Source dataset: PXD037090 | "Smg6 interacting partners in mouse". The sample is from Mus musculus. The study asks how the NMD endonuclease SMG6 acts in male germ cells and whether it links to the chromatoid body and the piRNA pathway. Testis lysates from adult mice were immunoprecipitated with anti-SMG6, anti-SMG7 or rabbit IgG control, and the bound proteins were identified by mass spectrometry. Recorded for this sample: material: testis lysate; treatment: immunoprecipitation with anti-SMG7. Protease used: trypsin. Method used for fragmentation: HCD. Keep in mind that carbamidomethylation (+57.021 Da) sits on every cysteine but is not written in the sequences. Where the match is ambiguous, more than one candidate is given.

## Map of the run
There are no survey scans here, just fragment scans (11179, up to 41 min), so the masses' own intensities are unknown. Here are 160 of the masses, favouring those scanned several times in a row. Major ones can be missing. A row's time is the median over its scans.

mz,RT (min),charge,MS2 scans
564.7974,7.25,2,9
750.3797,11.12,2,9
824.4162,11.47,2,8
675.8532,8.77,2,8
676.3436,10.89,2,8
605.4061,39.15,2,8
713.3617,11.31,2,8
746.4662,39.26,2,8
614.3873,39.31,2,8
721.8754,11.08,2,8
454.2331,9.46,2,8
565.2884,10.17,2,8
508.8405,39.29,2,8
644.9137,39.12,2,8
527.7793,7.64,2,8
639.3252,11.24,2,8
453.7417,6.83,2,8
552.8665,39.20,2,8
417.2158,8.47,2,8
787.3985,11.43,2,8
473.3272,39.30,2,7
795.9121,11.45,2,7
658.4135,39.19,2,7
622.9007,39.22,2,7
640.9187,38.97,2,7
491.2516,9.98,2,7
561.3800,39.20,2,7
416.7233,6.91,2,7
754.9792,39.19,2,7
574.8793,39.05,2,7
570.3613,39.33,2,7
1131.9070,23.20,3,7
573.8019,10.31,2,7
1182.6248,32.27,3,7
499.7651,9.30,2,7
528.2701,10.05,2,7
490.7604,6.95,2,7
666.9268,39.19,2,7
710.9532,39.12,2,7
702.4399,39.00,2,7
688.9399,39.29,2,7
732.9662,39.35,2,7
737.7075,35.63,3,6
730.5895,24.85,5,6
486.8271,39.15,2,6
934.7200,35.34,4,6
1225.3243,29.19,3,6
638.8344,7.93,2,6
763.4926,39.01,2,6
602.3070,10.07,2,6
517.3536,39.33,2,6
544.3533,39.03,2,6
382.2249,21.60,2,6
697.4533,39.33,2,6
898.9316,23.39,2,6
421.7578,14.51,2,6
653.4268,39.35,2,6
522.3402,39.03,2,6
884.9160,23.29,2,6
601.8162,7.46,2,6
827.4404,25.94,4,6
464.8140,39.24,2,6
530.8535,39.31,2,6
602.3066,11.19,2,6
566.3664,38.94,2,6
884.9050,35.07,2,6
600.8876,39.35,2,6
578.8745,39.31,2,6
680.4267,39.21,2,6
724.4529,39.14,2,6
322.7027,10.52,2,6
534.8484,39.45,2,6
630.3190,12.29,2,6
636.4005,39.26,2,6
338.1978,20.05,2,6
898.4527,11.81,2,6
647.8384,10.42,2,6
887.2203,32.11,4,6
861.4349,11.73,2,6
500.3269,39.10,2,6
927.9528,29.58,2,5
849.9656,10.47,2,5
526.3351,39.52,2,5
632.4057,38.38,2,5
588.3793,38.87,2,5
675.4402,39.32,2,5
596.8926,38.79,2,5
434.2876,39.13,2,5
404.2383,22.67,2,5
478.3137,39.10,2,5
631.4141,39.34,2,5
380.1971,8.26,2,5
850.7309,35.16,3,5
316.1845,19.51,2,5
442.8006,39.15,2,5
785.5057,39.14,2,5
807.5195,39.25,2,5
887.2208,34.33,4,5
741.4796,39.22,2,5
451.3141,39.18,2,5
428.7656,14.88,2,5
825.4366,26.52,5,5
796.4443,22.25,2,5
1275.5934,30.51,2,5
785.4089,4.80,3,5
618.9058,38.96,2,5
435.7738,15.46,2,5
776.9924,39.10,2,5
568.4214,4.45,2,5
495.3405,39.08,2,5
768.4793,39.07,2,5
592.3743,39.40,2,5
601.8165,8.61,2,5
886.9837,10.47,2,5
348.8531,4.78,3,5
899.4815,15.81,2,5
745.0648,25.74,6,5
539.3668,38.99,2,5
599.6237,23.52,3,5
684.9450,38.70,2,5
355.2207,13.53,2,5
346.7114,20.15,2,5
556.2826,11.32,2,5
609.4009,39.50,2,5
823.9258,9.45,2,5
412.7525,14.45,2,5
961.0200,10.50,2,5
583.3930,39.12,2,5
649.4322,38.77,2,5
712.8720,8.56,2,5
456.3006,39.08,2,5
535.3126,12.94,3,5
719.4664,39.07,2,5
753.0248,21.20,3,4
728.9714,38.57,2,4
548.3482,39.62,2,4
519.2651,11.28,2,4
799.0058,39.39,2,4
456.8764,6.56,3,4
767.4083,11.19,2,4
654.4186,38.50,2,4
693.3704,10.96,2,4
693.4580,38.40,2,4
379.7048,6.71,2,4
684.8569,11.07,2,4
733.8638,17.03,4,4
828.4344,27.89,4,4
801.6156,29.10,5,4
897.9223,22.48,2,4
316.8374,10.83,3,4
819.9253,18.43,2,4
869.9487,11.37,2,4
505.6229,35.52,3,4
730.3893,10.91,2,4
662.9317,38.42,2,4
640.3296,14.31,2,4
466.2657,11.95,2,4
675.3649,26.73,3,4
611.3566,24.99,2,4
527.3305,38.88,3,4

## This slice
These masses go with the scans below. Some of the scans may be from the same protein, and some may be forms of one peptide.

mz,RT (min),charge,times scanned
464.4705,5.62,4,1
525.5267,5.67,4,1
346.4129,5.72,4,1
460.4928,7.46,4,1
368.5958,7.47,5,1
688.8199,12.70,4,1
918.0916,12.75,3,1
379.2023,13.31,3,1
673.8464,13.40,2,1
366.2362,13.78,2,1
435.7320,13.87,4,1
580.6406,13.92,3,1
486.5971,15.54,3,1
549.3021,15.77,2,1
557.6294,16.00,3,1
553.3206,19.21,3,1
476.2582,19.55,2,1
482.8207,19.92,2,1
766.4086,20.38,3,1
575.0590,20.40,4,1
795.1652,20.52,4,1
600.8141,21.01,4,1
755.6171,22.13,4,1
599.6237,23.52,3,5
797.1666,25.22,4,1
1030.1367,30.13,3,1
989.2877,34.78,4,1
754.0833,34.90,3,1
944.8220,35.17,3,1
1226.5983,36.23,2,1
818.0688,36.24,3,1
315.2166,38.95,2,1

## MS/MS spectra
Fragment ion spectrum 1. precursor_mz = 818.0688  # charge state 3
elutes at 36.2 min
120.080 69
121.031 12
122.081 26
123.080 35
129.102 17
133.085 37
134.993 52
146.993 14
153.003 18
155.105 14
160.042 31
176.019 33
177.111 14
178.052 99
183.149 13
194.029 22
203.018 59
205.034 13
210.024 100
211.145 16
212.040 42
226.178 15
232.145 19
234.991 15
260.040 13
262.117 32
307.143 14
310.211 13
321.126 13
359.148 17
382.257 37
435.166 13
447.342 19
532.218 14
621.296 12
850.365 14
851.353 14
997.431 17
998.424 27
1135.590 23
Peptide call: [Acetyl]-MFNPLVLDSPSVIFDNGSGLCK (prob. 90%)
Protein: Actin-related protein T2 (Actrt2, Q9D9L5)
Interpreted peaks:
- 120.080: F immonium
- 129.102: y1-18
- 307.143: y2
- 321.126: b2
- 435.166: b3
- 532.218: b4
- 621.296: y6
- 850.365: y8
- 997.431: y9

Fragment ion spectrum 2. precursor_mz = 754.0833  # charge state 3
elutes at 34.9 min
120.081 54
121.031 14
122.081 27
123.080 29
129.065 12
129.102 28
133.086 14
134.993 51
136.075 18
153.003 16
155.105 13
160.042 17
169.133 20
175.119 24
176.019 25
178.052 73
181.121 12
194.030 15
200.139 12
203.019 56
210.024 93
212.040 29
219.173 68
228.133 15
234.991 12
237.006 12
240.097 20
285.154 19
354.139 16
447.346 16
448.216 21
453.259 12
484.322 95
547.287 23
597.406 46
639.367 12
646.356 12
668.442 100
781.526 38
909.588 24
Peptide call: VGQYVVNLDSFEQLALPVLR (prob. 99%)
Protein: Cancer-related nucleoside-triphosphatase homolog (Ntpcr, Q9CQA9)
Interpreted peaks:
- 120.081: F immonium
- 129.102: a2
- 136.075: Y immonium
- 175.119: y1
- 200.139: int(NL-28)
- 228.133: int(NL)
- 285.154: b3
- 448.216: b4
- 484.322: y4
- 547.287: b5
- 597.406: y5
- 646.356: b6
- 668.442: y6
- 781.526: y7
- 909.588: y8

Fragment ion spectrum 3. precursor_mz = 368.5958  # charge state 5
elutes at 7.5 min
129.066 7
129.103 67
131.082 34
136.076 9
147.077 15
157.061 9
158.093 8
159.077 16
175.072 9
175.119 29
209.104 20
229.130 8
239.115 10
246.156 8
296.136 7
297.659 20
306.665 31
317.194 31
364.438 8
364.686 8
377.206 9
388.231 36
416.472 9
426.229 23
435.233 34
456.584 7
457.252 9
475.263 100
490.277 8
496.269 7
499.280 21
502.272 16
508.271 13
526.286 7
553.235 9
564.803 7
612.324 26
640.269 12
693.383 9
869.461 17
Peptide call: ASSAHTSSLKGSIHSAAAR (prob. 99%)
Protein: RIKEN cDNA 4930407I10 gene (4930407I10Rik, D3Z5T8)
Interpreted peaks:
- 131.082: a2
- 147.077: int(SS-28)
- 157.061: int(SS-18)
- 158.093: y1-17
- 159.077: b2
- 175.072: int(SS)
- 175.119: y1
- 209.104: int(AH)
- 229.130: y2-17
- 239.115: int(HT)
- 246.156: y2
- 296.136: int(SAH)
- 297.659: y6-18^2
- 306.665: y6^2
- 317.194: y3
- 388.231: y4
- 426.229: y9-18^2
- 435.233: y9^2
- 457.252: y5-18
- 475.263: y5
- 490.277: y10-18^2
- 499.280: y10^2
- 508.271: y15^3
- 612.324: y6
- 693.383: y14^2
- 869.461: y9

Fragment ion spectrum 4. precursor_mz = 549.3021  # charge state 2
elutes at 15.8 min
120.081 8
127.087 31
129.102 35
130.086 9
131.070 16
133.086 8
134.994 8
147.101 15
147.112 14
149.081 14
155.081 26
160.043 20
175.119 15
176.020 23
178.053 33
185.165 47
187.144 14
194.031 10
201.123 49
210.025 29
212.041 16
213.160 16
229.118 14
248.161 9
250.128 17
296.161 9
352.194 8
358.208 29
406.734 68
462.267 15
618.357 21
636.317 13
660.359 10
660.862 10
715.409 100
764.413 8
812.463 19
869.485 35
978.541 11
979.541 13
Peptide call: DLGPPGVTVSR (prob. 99%)
Protein: RIKEN cDNA 4930407I10 gene (4930407I10Rik, D3Z5T8)
Interpreted peaks:
- 127.087: int(GP-28)
- 155.081: int(GP)
- 175.119: y1
- 201.123: a2
- 229.118: b2
- 358.208: y7^2
- 406.734: y8^2
- 462.267: y4
- 618.357: y6
- 715.409: y7
- 812.463: y8
- 869.485: y9

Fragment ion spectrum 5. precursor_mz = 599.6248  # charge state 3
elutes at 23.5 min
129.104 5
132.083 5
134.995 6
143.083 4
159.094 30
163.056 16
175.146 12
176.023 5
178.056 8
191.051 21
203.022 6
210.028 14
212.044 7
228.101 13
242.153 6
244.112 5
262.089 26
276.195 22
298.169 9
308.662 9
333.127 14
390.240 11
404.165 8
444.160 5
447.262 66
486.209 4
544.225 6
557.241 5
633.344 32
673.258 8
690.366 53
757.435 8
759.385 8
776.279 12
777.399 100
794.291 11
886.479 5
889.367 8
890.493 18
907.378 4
Peptide call: unidentified

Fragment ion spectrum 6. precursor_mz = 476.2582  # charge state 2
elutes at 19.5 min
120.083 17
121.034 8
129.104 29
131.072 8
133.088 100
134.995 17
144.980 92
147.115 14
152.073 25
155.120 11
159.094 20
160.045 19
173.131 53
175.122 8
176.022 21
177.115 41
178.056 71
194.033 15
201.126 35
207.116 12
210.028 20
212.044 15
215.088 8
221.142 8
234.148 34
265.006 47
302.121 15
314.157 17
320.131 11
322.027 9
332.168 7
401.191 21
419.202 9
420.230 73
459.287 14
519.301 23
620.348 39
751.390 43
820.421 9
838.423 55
Peptide call: LSMTVWSK (prob. 90%)
Protein: RIKEN cDNA 4930407I10 gene (4930407I10Rik, D3Z5T8)
Interpreted peaks:
- 129.104: y1-18
- 147.115: y1
- 159.094: W immonium
- 173.131: a2
- 201.126: b2
- 234.148: y2
- 302.121: int(SMT-18)
- 314.157: b3-18
- 320.131: int(SMT)
- 332.168: b3
- 419.202: int(SMTV)
- 420.230: y3
- 519.301: y4
- 620.348: y5
- 751.390: y6
- 820.421: y7-18
- 838.423: y7

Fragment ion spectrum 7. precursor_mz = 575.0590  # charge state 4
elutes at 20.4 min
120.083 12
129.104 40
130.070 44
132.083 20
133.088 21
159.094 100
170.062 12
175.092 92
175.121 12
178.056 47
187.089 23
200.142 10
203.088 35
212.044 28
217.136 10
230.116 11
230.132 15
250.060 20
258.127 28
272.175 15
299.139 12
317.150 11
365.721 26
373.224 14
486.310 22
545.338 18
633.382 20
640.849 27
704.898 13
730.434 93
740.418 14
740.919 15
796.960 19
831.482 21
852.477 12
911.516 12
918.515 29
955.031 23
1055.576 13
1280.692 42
Peptide call: MAWSTQLAKPQHSTPFLTPR (prob. 90%)
Protein: RIKEN cDNA 4930407I10 gene (4930407I10Rik, D3Z5T8)
Interpreted peaks:
- 120.083: F immonium
- 159.094: W immonium
- 175.092: a2
- 175.121: y1
- 200.142: int(AK)
- 203.088: b2
- 230.116: int(TQ)
- 230.132: int(AW-28)
- 258.127: int(AW)
- 272.175: y2
- 299.139: int(STQ-18)
- 317.150: int(STQ)
- 365.721: y6^2
- 373.224: y3
- 486.310: y4
- 633.382: y5
- 640.849: y11^2
- 704.898: y12^2
- 730.434: y6
- 740.418: y13^2
- 740.919: y13^2+i
- 796.960: y14^2
- 831.482: y7
- 852.477: y15-17^2
- 911.516: y16^2
- 918.515: y8
- 955.031: y17^2
- 1055.576: y9
- 1280.692: y11

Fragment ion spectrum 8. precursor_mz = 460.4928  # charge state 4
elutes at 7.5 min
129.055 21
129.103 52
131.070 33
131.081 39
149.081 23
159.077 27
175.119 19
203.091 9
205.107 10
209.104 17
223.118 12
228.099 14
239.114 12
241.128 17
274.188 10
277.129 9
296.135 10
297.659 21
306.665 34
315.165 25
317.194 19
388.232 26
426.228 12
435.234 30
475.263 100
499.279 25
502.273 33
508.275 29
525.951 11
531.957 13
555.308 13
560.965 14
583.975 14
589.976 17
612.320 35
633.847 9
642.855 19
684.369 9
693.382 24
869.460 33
The same neutral mass as scan 3, at another charge and at about the same time. The peaks in common include that scan's y5, y6, y6^2, y9, y9^2, y10^2, y14^2 and y15^3.
Peptide call: ASSAHTSSLKGSIHSAAAR (prob. 99%)
Protein: RIKEN cDNA 4930407I10 gene (4930407I10Rik, D3Z5T8)
Interpreted peaks:
- 131.081: a2
- 159.077: b2
- 175.119: y1
- 209.104: int(AH)
- 228.099: b3-18
- 239.114: int(HT)
- 296.135: int(SAH)
- 297.659: y6-18^2
- 306.665: y6^2
- 317.194: y3
- 388.232: y4
- 426.228: y9-18^2
- 435.234: y9^2
- 475.263: y5
- 499.279: y10^2
- 508.275: y15^3
- 531.957: y16^3
- 560.965: y17^3
- 589.976: y18^3
- 612.320: y6
- 633.847: y13-18^2
- 642.855: y13^2
- 684.369: y14-18^2
- 693.382: y14^2
- 869.460: y9

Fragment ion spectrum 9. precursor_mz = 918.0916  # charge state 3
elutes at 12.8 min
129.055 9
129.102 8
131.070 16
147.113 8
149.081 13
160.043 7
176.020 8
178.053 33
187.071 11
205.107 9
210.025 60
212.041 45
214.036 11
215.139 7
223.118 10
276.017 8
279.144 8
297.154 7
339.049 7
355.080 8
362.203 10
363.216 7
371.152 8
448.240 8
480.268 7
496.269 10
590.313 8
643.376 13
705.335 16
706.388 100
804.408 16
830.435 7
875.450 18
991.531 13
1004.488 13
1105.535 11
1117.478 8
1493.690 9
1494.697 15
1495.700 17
Peptide call: IESYQEHETPGNSMGTPHNPAISQK (prob. 60%)
Protein: RIKEN cDNA 4930407I10 gene (4930407I10Rik, D3Z5T8), if the peptide is right
Interpreted peaks:
- 129.102: y1-18
- 147.113: y1
- 215.139: a2
- 362.203: y3
- 496.269: y9^2
- 643.376: y6
- 991.531: y9
- 1117.478: b9
Another precursor seems to contribute: TLKGETTTEAVDAATAEK, charge 2, m/z 918.46; its peaks: y4 448.240, y6 590.313, y7 705.335, y8 804.408, y9 875.450, y10 1004.488, y11 1105.535, y15 1493.690

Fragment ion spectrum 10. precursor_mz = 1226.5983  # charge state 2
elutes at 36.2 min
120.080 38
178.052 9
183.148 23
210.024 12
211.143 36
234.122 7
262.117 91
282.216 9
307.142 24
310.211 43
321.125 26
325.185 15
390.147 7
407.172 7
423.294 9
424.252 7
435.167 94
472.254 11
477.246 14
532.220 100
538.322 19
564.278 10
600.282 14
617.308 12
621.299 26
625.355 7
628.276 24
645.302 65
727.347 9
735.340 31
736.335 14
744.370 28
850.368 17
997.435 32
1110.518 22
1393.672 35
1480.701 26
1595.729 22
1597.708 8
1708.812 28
Same neutral mass as scan 1, in a different charge state and at about the same time. Recurring here: scan 1's b2, b3, b4, y2, y6, y8 and y9.
Peptide call: [Acetyl]-MFNPLVLDSPSVIFDNGSGLCK (prob. 99%)
Protein: Actin-related protein T2 (Actrt2, Q9D9L5)
Interpreted peaks:
- 120.080: F immonium
- 183.148: int(PL-28)
- 211.143: int(PL)
- 234.122: int(FN-28)
- 262.117: int(FN)
- 307.142: y2
- 310.211: int(PLV)
- 321.125: b2
- 325.185: int(NPL)
- 407.172: a3
- 423.294: int(PLVL)
- 424.252: int(NPLV)
- 435.167: b3
- 472.254: int(FNPL)
- 477.246: y4
- 532.220: b4
- 538.322: int(PLVLD)
- 564.278: y5
- 617.308: a5
- 621.299: y6
- 625.355: int(PLVLDS)
- 628.276: b5-17
- 645.302: b5
- 727.347: b6-17
- 735.340: y7
- 744.370: b6
- 850.368: y8
- 997.435: y9
- 1110.518: y10
- 1393.672: y13
- 1480.701: y14
- 1595.729: y15
- 1708.812: y16

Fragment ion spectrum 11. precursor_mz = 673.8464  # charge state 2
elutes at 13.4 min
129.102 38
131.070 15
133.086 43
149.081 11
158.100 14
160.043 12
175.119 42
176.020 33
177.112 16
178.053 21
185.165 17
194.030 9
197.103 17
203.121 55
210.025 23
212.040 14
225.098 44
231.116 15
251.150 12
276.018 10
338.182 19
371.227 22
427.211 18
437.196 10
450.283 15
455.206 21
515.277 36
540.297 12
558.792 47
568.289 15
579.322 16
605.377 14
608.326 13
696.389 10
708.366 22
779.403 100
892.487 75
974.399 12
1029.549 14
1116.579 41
Peptide call: MVSHLAEEFKR (prob. 99%)
Protein: Heat shock-related 70 kDa protein 2 (Hspa2, P17156)
Interpreted peaks:
- 175.119: y1
- 197.103: int(SH-28)
- 203.121: a2
- 225.098: int(SH)
- 231.116: b2
- 251.150: int(HL)
- 338.182: int(SHL)
- 427.211: a4
- 437.196: b4-18
- 450.283: y3
- 455.206: b4
- 515.277: y8^2
- 540.297: a5
- 558.792: y9^2
- 568.289: b5
- 579.322: y4
- 608.326: y10^2
- 708.366: y5
- 779.403: y6
- 892.487: y7
- 1029.549: y8
- 1116.579: y9

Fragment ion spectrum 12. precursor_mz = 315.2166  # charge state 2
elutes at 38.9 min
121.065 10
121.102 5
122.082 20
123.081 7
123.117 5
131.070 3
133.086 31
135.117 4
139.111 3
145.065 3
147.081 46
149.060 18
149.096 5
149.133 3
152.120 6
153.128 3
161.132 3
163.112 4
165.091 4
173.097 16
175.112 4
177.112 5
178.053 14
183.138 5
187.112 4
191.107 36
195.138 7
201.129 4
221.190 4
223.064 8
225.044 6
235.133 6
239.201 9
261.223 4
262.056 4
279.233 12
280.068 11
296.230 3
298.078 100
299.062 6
Peptide call: not identified

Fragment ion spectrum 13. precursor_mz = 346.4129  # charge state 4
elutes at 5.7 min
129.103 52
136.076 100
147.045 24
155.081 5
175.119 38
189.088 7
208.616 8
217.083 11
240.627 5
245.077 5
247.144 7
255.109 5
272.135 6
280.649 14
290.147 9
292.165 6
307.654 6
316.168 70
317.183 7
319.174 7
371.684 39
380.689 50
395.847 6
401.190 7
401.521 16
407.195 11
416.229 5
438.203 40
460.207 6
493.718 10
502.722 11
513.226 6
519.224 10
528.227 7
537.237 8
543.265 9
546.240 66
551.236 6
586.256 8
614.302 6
Peptide call: YKSEDEANRDR (prob. 99%)
Protein: Heat shock-related 70 kDa protein 2 (Hspa2, P17156)
Interpreted peaks:
- 136.076: Y immonium
- 175.119: y1
- 189.088: int(SE-28)
- 217.083: int(SE)
- 245.077: int(ED)
- 272.135: y2-18
- 280.649: y4^2
- 290.147: y2
- 292.165: b2
- 307.654: y5-17^2
- 316.168: y5^2
- 371.684: y6-18^2
- 380.689: y6^2
- 407.195: y10^3
- 438.203: y7^2
- 460.207: int(KSED)
- 493.718: y8-18^2
- 502.722: y8^2
- 537.237: y9-18^2
- 543.265: y4-17
- 546.240: y9^2
- 614.302: y5-17

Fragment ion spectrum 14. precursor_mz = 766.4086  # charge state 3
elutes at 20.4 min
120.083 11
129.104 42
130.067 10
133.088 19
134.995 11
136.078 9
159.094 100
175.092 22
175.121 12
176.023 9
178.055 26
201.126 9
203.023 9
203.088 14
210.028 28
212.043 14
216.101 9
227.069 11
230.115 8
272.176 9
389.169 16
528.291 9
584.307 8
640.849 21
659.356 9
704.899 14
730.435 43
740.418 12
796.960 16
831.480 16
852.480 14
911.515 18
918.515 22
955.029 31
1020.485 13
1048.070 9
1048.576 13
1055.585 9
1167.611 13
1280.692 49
The same neutral mass as scan 7, in a different charge state and at about the same time. The peaks in common include scan 7's y9, y11, y11^2, y12^2, y13^2, y14^2, y16^2 and y17^2.
Peptide call: MAWSTQLAKPQHSTPFLTPR (prob. 99%)
Protein: RIKEN cDNA 4930407I10 gene (4930407I10Rik, D3Z5T8)
Interpreted peaks:
- 120.083: F immonium
- 159.094: W immonium
- 175.092: a2
- 175.121: y1
- 203.088: b2
- 230.115: int(TQ)
- 272.176: y2
- 389.169: b3
- 528.291: y9^2
- 640.849: y11^2
- 704.899: y12^2
- 730.435: y6
- 740.418: y13^2
- 796.960: y14^2
- 831.480: y7
- 852.480: y15-17^2
- 911.515: y16^2
- 918.515: y8
- 955.029: y17^2
- 1048.070: y18^2
- 1048.576: y18^2+i
- 1055.585: y9
- 1280.692: y11

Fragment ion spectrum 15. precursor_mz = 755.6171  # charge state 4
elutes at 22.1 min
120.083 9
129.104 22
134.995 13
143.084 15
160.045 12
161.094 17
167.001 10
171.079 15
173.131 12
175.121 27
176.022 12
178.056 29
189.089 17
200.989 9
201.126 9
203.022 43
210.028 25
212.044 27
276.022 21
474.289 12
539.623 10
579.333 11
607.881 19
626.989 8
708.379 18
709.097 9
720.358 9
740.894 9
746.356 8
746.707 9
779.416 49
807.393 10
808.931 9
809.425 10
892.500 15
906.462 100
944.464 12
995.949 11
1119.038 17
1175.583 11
Against scan 11, this peptide measures about 1672.76 Da heavier. Recurring here: scan 11's y1, y4, y5, y6 and y7.
Peptide call: STAGDTHLGGEDFDNRMVSHLAEEFKR (prob. 90%)
Protein: Heat shock-related 70 kDa protein 2 (Hspa2, P17156)
Interpreted peaks:
- 120.083: F immonium
- 161.094: a2
- 171.079: b2-18
- 175.121: y1
- 189.089: b2
- 539.623: y13^3
- 579.333: y4
- 626.989: y15^3
- 708.379: y5
- 746.356: y19^3
- 779.416: y6
- 808.931: y13^2
- 809.425: y13^2+i
- 892.500: y7
- 944.464: y25^3
- 995.949: b19^2
- 1119.038: y19^2
- 1175.583: y20^2

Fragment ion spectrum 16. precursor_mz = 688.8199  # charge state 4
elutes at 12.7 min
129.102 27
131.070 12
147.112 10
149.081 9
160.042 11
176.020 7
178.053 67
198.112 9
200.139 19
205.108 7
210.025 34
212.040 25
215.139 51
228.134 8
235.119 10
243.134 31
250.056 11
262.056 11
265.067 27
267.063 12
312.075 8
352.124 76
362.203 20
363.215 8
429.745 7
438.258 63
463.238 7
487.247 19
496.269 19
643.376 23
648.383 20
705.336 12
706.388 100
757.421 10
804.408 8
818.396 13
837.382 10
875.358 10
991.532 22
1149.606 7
Peptide call: IESYQEHETPGNSMGTPHNPAISQK (prob. 90%)
Protein: RIKEN cDNA 4930407I10 gene (4930407I10Rik, D3Z5T8)
Interpreted peaks:
- 129.102: y1-18
- 147.112: y1
- 215.139: a2
- 243.134: b2
- 362.203: y3
- 496.269: y9^2
- 643.376: y6
- 757.421: y7
- 818.396: y16^2
- 837.382: y23^3
- 991.532: y9
- 1149.606: y11

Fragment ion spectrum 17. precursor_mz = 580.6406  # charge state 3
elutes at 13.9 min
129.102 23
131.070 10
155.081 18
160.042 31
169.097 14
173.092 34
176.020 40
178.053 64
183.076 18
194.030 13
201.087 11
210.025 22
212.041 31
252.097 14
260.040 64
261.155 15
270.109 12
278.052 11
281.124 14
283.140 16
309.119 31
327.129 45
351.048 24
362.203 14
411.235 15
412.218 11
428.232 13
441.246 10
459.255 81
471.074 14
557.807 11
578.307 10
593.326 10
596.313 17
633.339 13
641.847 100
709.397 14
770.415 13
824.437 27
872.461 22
Peptide call: EASGLPANKYLHPTGGK (prob. 99%)
Protein: RIKEN cDNA 4930407I10 gene (4930407I10Rik, D3Z5T8)
Interpreted peaks:
- 129.102: y1-18
- 169.097: int(PA)
- 173.092: a2
- 183.076: b2-18
- 201.087: b2
- 261.155: y3
- 270.109: b3-18
- 283.140: int(PAN)
- 327.129: b4-18
- 362.203: y4
- 411.235: int(PANK)
- 441.246: y5-18
- 459.255: y5
- 557.807: y10^2
- 578.307: y6-18
- 593.326: y11^2
- 596.313: y6
- 633.339: y12-17^2
- 641.847: y12^2
- 709.397: y7
- 770.415: y15^2
- 872.461: y8

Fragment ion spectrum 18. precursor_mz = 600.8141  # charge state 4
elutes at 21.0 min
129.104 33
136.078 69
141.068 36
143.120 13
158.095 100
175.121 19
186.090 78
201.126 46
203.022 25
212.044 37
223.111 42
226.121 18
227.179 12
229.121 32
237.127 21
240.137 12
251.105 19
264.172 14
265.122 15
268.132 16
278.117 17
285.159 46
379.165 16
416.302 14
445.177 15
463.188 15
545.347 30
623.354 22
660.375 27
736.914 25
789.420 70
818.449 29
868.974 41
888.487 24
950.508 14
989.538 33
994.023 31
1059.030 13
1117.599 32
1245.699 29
Peptide call: NAVESYTYNIKQTVEDEKLR (prob. 90%)
Protein: Heat shock-related 70 kDa protein 2 (Hspa2, P17156)
Interpreted peaks:
- 136.078: Y immonium
- 158.095: a2
- 175.121: y1
- 186.090: b2
- 201.126: int(TV)
- 223.111: int(SY-28)
- 229.121: int(VE)
- 237.127: int(YT-28)
- 251.105: int(SY)
- 264.172: y4-18^2
- 265.122: int(YT)
- 268.132: b3-17
- 278.117: int(YN)
- 285.159: b3
- 379.165: int(TYN)
- 416.302: y3
- 545.347: y4
- 623.354: y10^2
- 660.375: y5
- 736.914: y12^2
- 789.420: y6
- 818.449: y13^2
- 868.974: y14^2
- 888.487: y7
- 950.508: y15^2
- 989.538: y8
- 994.023: y16^2
- 1117.599: y9
- 1245.699: y10

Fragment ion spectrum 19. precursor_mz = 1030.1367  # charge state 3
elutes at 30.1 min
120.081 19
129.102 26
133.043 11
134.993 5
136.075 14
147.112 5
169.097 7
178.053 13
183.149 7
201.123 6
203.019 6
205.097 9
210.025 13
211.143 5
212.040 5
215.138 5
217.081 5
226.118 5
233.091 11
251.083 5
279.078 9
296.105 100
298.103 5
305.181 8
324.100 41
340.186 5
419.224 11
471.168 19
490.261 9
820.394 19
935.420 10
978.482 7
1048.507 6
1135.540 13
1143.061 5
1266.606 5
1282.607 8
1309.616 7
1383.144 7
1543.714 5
Peptide call: CYFSDMTVEGGGLKNFFSLDGCLANSAK (prob. 99%)
Protein: Ly6/PLAUR domain containing 11 (Lypd11, Q8CFJ5)
Interpreted peaks:
- 120.081: F immonium
- 129.102: y1-18
- 133.043: a1
- 136.075: Y immonium
- 147.112: y1
- 201.123: y2-17
- 296.105: a2
- 305.181: y3
- 324.100: b2
- 419.224: y4
- 471.168: b3
- 490.261: y5
- 820.394: y8
- 935.420: y9
- 978.482: y19^2
- 1048.507: y10
- 1135.540: y11
- 1143.061: y22^2
- 1282.607: y12
- 1309.616: y25^2
- 1383.144: y26^2
- 1543.714: y14

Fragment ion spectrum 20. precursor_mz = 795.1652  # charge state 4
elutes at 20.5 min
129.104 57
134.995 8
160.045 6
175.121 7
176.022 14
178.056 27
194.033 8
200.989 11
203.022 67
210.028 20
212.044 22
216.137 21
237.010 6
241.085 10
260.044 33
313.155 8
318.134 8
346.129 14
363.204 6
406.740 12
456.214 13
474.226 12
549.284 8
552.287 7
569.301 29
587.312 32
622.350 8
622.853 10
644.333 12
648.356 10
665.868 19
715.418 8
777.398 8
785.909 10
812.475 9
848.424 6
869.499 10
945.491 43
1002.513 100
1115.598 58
Relative to scan 4, the neutral mass is about 2080.04 Da heavier. Shared peaks include that scan's y1, y7, y8, y8^2 and y9.
Peptide call: VGAPHTDVNCSRFPTALEKDLGPPGVTVSR (prob. 60%)
Protein: RIKEN cDNA 4930407I10 gene (4930407I10Rik, D3Z5T8), if the peptide is right
Interpreted peaks:
- 129.104: a2
- 175.121: y1
- 406.740: y8^2
- 715.418: y7
- 777.398: b8
- 812.475: y8
- 869.499: y9

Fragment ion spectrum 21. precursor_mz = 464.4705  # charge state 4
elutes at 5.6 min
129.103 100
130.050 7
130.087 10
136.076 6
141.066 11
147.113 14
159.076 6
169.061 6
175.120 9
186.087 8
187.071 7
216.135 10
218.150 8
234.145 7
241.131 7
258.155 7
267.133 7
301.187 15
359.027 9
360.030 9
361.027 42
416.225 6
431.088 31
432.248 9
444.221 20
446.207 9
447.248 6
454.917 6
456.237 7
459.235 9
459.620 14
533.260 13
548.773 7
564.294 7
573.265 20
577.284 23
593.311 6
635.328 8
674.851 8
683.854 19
Peptide call: TRGEEEGSENHAEKPGK (prob. 90%)
Protein: Calmin (Clmn, Q8C5W0)
Interpreted peaks:
- 129.103: y1-18
- 130.087: y1-17
- 147.113: y1
- 241.131: b2-17
- 258.155: b2
- 301.187: y3
- 416.225: a4
- 444.221: b4
- 548.773: y10^2
- 573.265: b5
- 577.284: y11^2

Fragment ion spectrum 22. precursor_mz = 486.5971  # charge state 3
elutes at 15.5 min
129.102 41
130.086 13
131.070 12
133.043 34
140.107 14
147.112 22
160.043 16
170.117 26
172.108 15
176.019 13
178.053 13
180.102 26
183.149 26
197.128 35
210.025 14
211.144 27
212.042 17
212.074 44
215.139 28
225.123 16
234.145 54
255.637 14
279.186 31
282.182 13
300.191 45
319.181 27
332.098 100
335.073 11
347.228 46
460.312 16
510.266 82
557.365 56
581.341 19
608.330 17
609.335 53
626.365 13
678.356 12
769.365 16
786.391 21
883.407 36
Peptide call: ELERVCNPIISK (prob. 99%)
Protein: Heat shock-related 70 kDa protein 2 (Hspa2, P17156)
Interpreted peaks:
- 129.102: y1-18
- 130.086: y1-17
- 133.043: C(cam) immonium
- 147.112: y1
- 183.149: int(PI-28)
- 211.144: int(PI)
- 215.139: a2
- 225.123: b2-18
- 234.145: y2
- 255.637: b4-18^2
- 279.186: y5^2
- 347.228: y3
- 460.312: y4
- 510.266: b4-18
- 557.365: y5
- 608.330: y10^2
- 609.335: b5-18
- 769.365: b6-18
- 883.407: b7-18

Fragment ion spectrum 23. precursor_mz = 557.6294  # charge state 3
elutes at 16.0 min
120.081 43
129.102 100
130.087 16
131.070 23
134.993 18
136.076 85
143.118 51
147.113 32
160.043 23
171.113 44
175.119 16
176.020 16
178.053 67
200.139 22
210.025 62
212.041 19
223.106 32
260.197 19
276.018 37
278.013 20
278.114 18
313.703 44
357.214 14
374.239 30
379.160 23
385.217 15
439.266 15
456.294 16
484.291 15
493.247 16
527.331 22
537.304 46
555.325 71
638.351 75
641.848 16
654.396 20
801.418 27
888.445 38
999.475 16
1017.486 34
Peptide call: VAAKNAVESYTYNIK (prob. 99%)
Protein: Heat shock-related 70 kDa protein 2 (Hspa2, P17156)
Interpreted peaks:
- 129.102: y1-18
- 130.087: y1-17
- 136.076: Y immonium
- 143.118: a2
- 147.113: y1
- 171.113: b2
- 200.139: int(AK)
- 260.197: y2
- 278.114: int(YN)
- 357.214: y3-17
- 374.239: y3
- 379.160: int(TYN)
- 385.217: int(AAKN)
- 456.294: a5
- 484.291: b5
- 527.331: a6
- 537.304: y4
- 555.325: b6
- 638.351: y5
- 654.396: b7
- 801.418: y6
- 888.445: y7
- 999.475: y8-18
- 1017.486: y8

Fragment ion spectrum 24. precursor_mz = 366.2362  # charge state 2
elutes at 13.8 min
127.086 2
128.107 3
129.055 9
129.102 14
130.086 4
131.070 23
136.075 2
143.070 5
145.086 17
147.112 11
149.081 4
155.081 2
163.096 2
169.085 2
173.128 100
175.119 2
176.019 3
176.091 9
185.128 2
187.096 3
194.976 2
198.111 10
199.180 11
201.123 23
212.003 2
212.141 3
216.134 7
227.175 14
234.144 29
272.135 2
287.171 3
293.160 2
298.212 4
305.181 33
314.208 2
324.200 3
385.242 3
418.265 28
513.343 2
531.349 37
Peptide call: SLILASK (prob. 95%)
Protein: Ly6/PLAUR domain containing 11 (Lypd11, Q8CFJ5)
Interpreted peaks:
- 129.102: y1-18
- 130.086: y1-17
- 147.112: y1
- 173.128: a2
- 185.128: int(LA)
- 199.180: int(LI-28)
- 201.123: b2
- 216.134: y2-18
- 227.175: int(LI)
- 234.144: y2
- 287.171: y3-18
- 298.212: int(ILA)
- 305.181: y3
- 314.208: b3
- 385.242: int(ILAS)
- 418.265: y4
- 513.343: y5-18
- 531.349: y5

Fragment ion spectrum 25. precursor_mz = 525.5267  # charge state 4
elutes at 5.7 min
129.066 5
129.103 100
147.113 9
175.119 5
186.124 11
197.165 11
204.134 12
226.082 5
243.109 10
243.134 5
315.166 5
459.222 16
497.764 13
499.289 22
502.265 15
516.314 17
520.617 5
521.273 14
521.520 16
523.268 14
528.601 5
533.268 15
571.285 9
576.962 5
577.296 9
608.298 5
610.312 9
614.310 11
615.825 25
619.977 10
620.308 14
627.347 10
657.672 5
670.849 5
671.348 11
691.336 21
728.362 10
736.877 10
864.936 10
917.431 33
Peptide call: KIEGAQNQGKKPEGTSNQGK (prob. 99%)
Protein: Ribosome-binding protein 1 (Rrbp1, Q99PL5)
Interpreted peaks:
- 129.066: int(GA)
- 129.103: y1-18
- 147.113: y1
- 186.124: y2-18
- 204.134: y2
- 243.109: int(QN)
- 243.134: int(IE)
- 315.166: y3-17
- 459.222: y9^2
- 499.289: b5
- 521.273: parent-17^4
- 521.520: parent-17^4+i
- 523.268: y10^2
- 533.268: y5
- 576.962: y17^3
- 577.296: y17^3+i
- 615.825: y12^2
- 619.977: y18^3
- 620.308: y18^3+i
- 627.347: b6
- 657.672: y19^3
- 670.849: y13-18^2
- 671.348: y13-17^2
- 691.336: y7
- 728.362: y14-17^2
- 736.877: y14^2
- 864.936: y17^2
- 917.431: y9

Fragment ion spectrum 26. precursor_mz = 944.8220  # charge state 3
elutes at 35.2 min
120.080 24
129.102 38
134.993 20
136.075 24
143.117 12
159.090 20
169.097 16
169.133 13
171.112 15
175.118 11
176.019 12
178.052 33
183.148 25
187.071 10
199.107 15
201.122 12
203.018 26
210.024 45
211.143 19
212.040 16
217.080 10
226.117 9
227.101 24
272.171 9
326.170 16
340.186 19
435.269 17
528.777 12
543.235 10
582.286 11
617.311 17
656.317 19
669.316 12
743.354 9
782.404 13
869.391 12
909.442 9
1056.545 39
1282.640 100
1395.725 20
Peptide call: AVEENISPEVAANILPEPYFVDFLR (prob. 90%)
Protein: Dynein axonemal heavy chain 8 (Dnah8, Q91XQ0)
Interpreted peaks:
- 120.080: F immonium
- 136.075: Y immonium
- 143.117: a2
- 171.112: b2
- 175.118: y1
- 326.170: int(PEV)
- 340.186: int(LPE)
- 435.269: y3
- 528.777: y8^2
- 543.235: b5
- 582.286: int(PEVAAN)
- 656.317: b6
- 743.354: b7
- 1056.545: y8
- 1282.640: y10
- 1395.725: y11

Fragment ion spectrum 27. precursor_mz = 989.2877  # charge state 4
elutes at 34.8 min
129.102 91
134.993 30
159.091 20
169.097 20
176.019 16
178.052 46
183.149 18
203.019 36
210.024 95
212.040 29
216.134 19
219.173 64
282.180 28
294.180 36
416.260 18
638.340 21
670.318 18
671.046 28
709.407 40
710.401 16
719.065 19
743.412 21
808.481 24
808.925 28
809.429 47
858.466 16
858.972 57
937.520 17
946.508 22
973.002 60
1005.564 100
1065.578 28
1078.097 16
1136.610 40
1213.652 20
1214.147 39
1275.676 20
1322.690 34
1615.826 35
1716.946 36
Peptide call: NSKPEAGARPPAVPIMVNDPPVPALLWAQEVGHVLAGR (prob. 90%)
Protein: Seipin (Bscl2, A0A0R4J225)
Interpreted peaks:
- 159.091: W immonium
- 169.097: int(PA)
- 216.134: int(SK)
- 282.180: int(PAL)
- 294.180: int(PPV)
- 416.260: y4
- 638.340: b13^2
- 670.318: int(PIMVND)
- 709.407: y7
- 743.412: b15^2
- 808.481: y8
- 808.925: b16^2
- 809.429: b16^2+i
- 858.466: b17^2
- 858.972: y16^2
- 937.520: y9
- 973.002: b19^2
- 1005.564: y19^2
- 1065.578: y10
- 1136.610: y11
- 1275.676: b13
- 1322.690: y12
- 1716.946: y16

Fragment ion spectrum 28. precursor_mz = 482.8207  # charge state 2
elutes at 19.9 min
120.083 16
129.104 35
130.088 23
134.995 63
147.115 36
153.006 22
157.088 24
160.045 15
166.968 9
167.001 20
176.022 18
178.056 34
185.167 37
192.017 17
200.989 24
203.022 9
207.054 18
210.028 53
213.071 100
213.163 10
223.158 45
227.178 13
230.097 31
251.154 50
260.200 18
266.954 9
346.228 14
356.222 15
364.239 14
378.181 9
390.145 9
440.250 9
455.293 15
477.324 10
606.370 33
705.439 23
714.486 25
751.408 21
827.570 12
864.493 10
Peptide call: HLLIEVIK (prob. 90%)
Protein: Insulin-like peptide INSL6 (Insl6, Q9QY05)
Interpreted peaks:
- 129.104: y1-18
- 130.088: y1-17
- 147.115: y1
- 223.158: a2
- 251.154: b2
- 260.200: y2
- 346.228: b3-18
- 356.222: int(LIE)
- 364.239: b3
- 455.293: int(LIEV)
- 477.324: b4
- 606.370: b5
- 705.439: b6
- 714.486: y6
- 827.570: y7

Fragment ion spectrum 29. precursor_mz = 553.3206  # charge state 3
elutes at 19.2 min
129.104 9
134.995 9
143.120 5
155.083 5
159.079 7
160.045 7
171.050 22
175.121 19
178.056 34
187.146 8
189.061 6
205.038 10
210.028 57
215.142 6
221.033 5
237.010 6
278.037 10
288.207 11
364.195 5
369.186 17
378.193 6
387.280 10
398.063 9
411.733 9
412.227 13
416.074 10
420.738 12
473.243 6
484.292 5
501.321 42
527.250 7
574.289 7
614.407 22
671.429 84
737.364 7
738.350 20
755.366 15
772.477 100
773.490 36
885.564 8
Peptide call: QATKDAGTITGLNVLR (prob. 90%)
Protein: Heat shock-related 70 kDa protein 2 (Hspa2, P17156)
Interpreted peaks:
- 159.079: int(GT)
- 175.121: y1
- 187.146: int(TI-28)
- 215.142: int(TI)
- 288.207: y2
- 378.193: b8-18^2
- 387.280: y3
- 412.227: b4-17
- 484.292: y4-17
- 501.321: y4
- 527.250: b5-17
- 614.407: y5
- 671.429: y6
- 772.477: y7
- 885.564: y8

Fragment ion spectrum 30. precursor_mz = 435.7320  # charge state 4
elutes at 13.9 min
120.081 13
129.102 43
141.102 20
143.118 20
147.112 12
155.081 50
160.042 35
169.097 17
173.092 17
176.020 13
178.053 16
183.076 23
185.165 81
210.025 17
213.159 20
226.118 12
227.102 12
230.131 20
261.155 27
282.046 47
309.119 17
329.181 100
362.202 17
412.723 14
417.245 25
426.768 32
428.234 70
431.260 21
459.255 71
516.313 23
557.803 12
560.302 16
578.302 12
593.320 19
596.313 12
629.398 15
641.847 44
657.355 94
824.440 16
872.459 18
The same neutral mass as scan 17, at another charge and at about the same time. Shared peaks include scan 17's y3, y4, y5, y6, y8, y10^2, y11^2 and y12^2.
Peptide call: EASGLPANKYLHPTGGK (prob. 99%)
Protein: RIKEN cDNA 4930407I10 gene (4930407I10Rik, D3Z5T8)
Interpreted peaks:
- 129.102: y1-18
- 147.112: y1
- 173.092: a2
- 183.076: b2-18
- 230.131: y5^2
- 261.155: y3
- 329.181: int(ASGL)
- 362.202: y4
- 428.234: y12^3
- 459.255: y5
- 557.803: y10^2
- 578.302: y6-18
- 593.320: y11^2
- 596.313: y6
- 641.847: y12^2
- 872.459: y8

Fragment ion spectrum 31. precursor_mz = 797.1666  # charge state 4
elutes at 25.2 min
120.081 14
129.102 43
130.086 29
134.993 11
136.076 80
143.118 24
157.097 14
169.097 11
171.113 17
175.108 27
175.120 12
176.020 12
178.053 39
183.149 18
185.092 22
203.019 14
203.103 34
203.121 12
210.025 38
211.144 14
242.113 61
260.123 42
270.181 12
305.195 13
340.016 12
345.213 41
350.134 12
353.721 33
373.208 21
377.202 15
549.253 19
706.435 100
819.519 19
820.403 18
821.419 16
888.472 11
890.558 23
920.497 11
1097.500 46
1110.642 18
Peptide call: MKEIAEAYLGGKVQSAVITVPAYFNDSQR (prob. 60%)
Protein: Heat shock-related 70 kDa protein 2 (Hspa2, P17156), if the peptide is right
Interpreted peaks:
- 120.081: F immonium
- 136.076: Y immonium
- 175.120: y1
- 549.253: y9^2
- 888.472: b17^2
- 1097.500: y9
Another precursor seems to contribute: TTGIVMDSGDGVTHTVPIYEGYALPHAILR, charge 4, m/z 796.66; its peaks: b2 203.103, b3 260.123, b4 373.208, y6 706.435, y7 819.519, y8 890.558, y10 1110.642

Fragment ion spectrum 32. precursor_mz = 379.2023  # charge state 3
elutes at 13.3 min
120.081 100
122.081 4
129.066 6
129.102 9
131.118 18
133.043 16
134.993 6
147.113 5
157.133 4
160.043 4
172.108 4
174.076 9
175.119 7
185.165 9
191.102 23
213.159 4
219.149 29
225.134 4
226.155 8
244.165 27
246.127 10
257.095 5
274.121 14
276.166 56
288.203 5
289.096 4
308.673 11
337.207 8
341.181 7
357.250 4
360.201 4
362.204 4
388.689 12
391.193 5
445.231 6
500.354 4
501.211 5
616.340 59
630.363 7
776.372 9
Peptide call: FVLCPKDTR (prob. 99%)
Protein: Ly6/PLAUR domain containing 11 (Lypd11, Q8CFJ5)
Interpreted peaks:
- 120.081: F immonium
- 133.043: C(cam) immonium
- 175.119: y1
- 185.165: int(VL-28)
- 213.159: int(VL)
- 219.149: a2
- 226.155: int(PK)
- 246.127: int(LC-28)
- 274.121: int(LC)
- 276.166: y2
- 308.673: y5^2
- 341.181: int(PKD)
- 388.689: y6^2
- 391.193: y3
- 445.231: y7^2
- 501.211: int(CPKD)
- 616.340: y5
- 776.372: y6

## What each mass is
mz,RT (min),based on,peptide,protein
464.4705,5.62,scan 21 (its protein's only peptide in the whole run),TRGEEEGSENHAEKPGK,Clmn (rests on one peptide)
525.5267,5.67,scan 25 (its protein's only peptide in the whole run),KIEGAQNQGKKPEGTSNQGK,Rrbp1 (rests on one peptide)
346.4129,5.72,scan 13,YKSEDEANRDR,Hspa2
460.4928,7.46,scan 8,ASSAHTSSLKGSIHSAAAR,RIKEN cDNA 4930407I10 gene (D3Z5T8)
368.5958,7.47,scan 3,ASSAHTSSLKGSIHSAAAR,RIKEN cDNA 4930407I10 gene (D3Z5T8)
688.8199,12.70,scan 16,IESYQEHETPGNSMGTPHNPAISQK,RIKEN cDNA 4930407I10 gene (D3Z5T8)
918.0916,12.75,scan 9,IESYQEHETPGNSMGTPHNPAISQK (uncertain),"RIKEN cDNA 4930407I10 gene (D3Z5T8), if the peptide is right"
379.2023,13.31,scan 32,FVLCPKDTR,Lypd11
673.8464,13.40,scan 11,MVSHLAEEFKR,Hspa2
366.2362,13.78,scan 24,SLILASK,Lypd11
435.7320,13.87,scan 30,EASGLPANKYLHPTGGK,RIKEN cDNA 4930407I10 gene (D3Z5T8)
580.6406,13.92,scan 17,EASGLPANKYLHPTGGK,RIKEN cDNA 4930407I10 gene (D3Z5T8)
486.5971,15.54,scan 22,ELERVCNPIISK,Hspa2
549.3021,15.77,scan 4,DLGPPGVTVSR,RIKEN cDNA 4930407I10 gene (D3Z5T8)
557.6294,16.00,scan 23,VAAKNAVESYTYNIK,Hspa2
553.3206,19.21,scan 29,QATKDAGTITGLNVLR,Hspa2
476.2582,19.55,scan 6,LSMTVWSK,RIKEN cDNA 4930407I10 gene (D3Z5T8)
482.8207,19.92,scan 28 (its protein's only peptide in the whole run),HLLIEVIK,Insl6 (rests on one peptide)
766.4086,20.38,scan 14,MAWSTQLAKPQHSTPFLTPR,RIKEN cDNA 4930407I10 gene (D3Z5T8)
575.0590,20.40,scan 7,MAWSTQLAKPQHSTPFLTPR,RIKEN cDNA 4930407I10 gene (D3Z5T8)
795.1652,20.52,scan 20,VGAPHTDVNCSRFPTALEKDLGPPGVTVSR (uncertain),"RIKEN cDNA 4930407I10 gene (D3Z5T8), if the peptide is right"
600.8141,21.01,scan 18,NAVESYTYNIKQTVEDEKLR,Hspa2
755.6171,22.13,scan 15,STAGDTHLGGEDFDNRMVSHLAEEFKR,Hspa2
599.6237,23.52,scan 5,unassigned,-
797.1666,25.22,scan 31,MKEIAEAYLGGKVQSAVITVPAYFNDSQR (uncertain),"Hspa2, if the peptide is right"
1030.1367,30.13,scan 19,CYFSDMTVEGGGLKNFFSLDGCLANSAK,Lypd11
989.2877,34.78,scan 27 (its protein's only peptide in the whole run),NSKPEAGARPPAVPIMVNDPPVPALLWAQEVGHVLAGR,Bscl2 (rests on one peptide)
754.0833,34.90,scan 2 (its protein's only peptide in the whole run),VGQYVVNLDSFEQLALPVLR,Ntpcr (rests on one peptide)
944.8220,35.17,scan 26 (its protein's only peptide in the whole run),AVEENISPEVAANILPEPYFVDFLR,Dnah8 (rests on one peptide)
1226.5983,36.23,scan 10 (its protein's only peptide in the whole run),[Acetyl]-MFNPLVLDSPSVIFDNGSGLCK,Actrt2 (rests on one peptide)
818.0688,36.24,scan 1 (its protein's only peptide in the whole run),[Acetyl]-MFNPLVLDSPSVIFDNGSGLCK,Actrt2 (rests on one peptide)
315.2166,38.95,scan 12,unassigned,-

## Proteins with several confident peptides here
- Scans 3, 4, 6, 7, 8, 14, 16, 17 and 30: 6 peptides of RIKEN cDNA 4930407I10 gene (4930407I10Rik, D3Z5T8). These scans cover residues 1357-1373, 1386-1432 and 1459-1494 of its 1512 residues. Scans 9 and 20 may belong here too.
- Scans 11, 13, 15, 18, 22, 23 and 29: 7 peptides of Heat shock-related 70 kDa protein 2 (Hspa2, P17156). These scans cover residues 157-172, 224-250, 528-562 and 601-612 of its 633 residues. Scan 31 may belong here too.
- Scans 19, 24 and 32: 3 peptides of Ly6/PLAUR domain containing 11 (Lypd11, Q8CFJ5). These scans cover residues 20-26 and 104-140 of its 196 residues.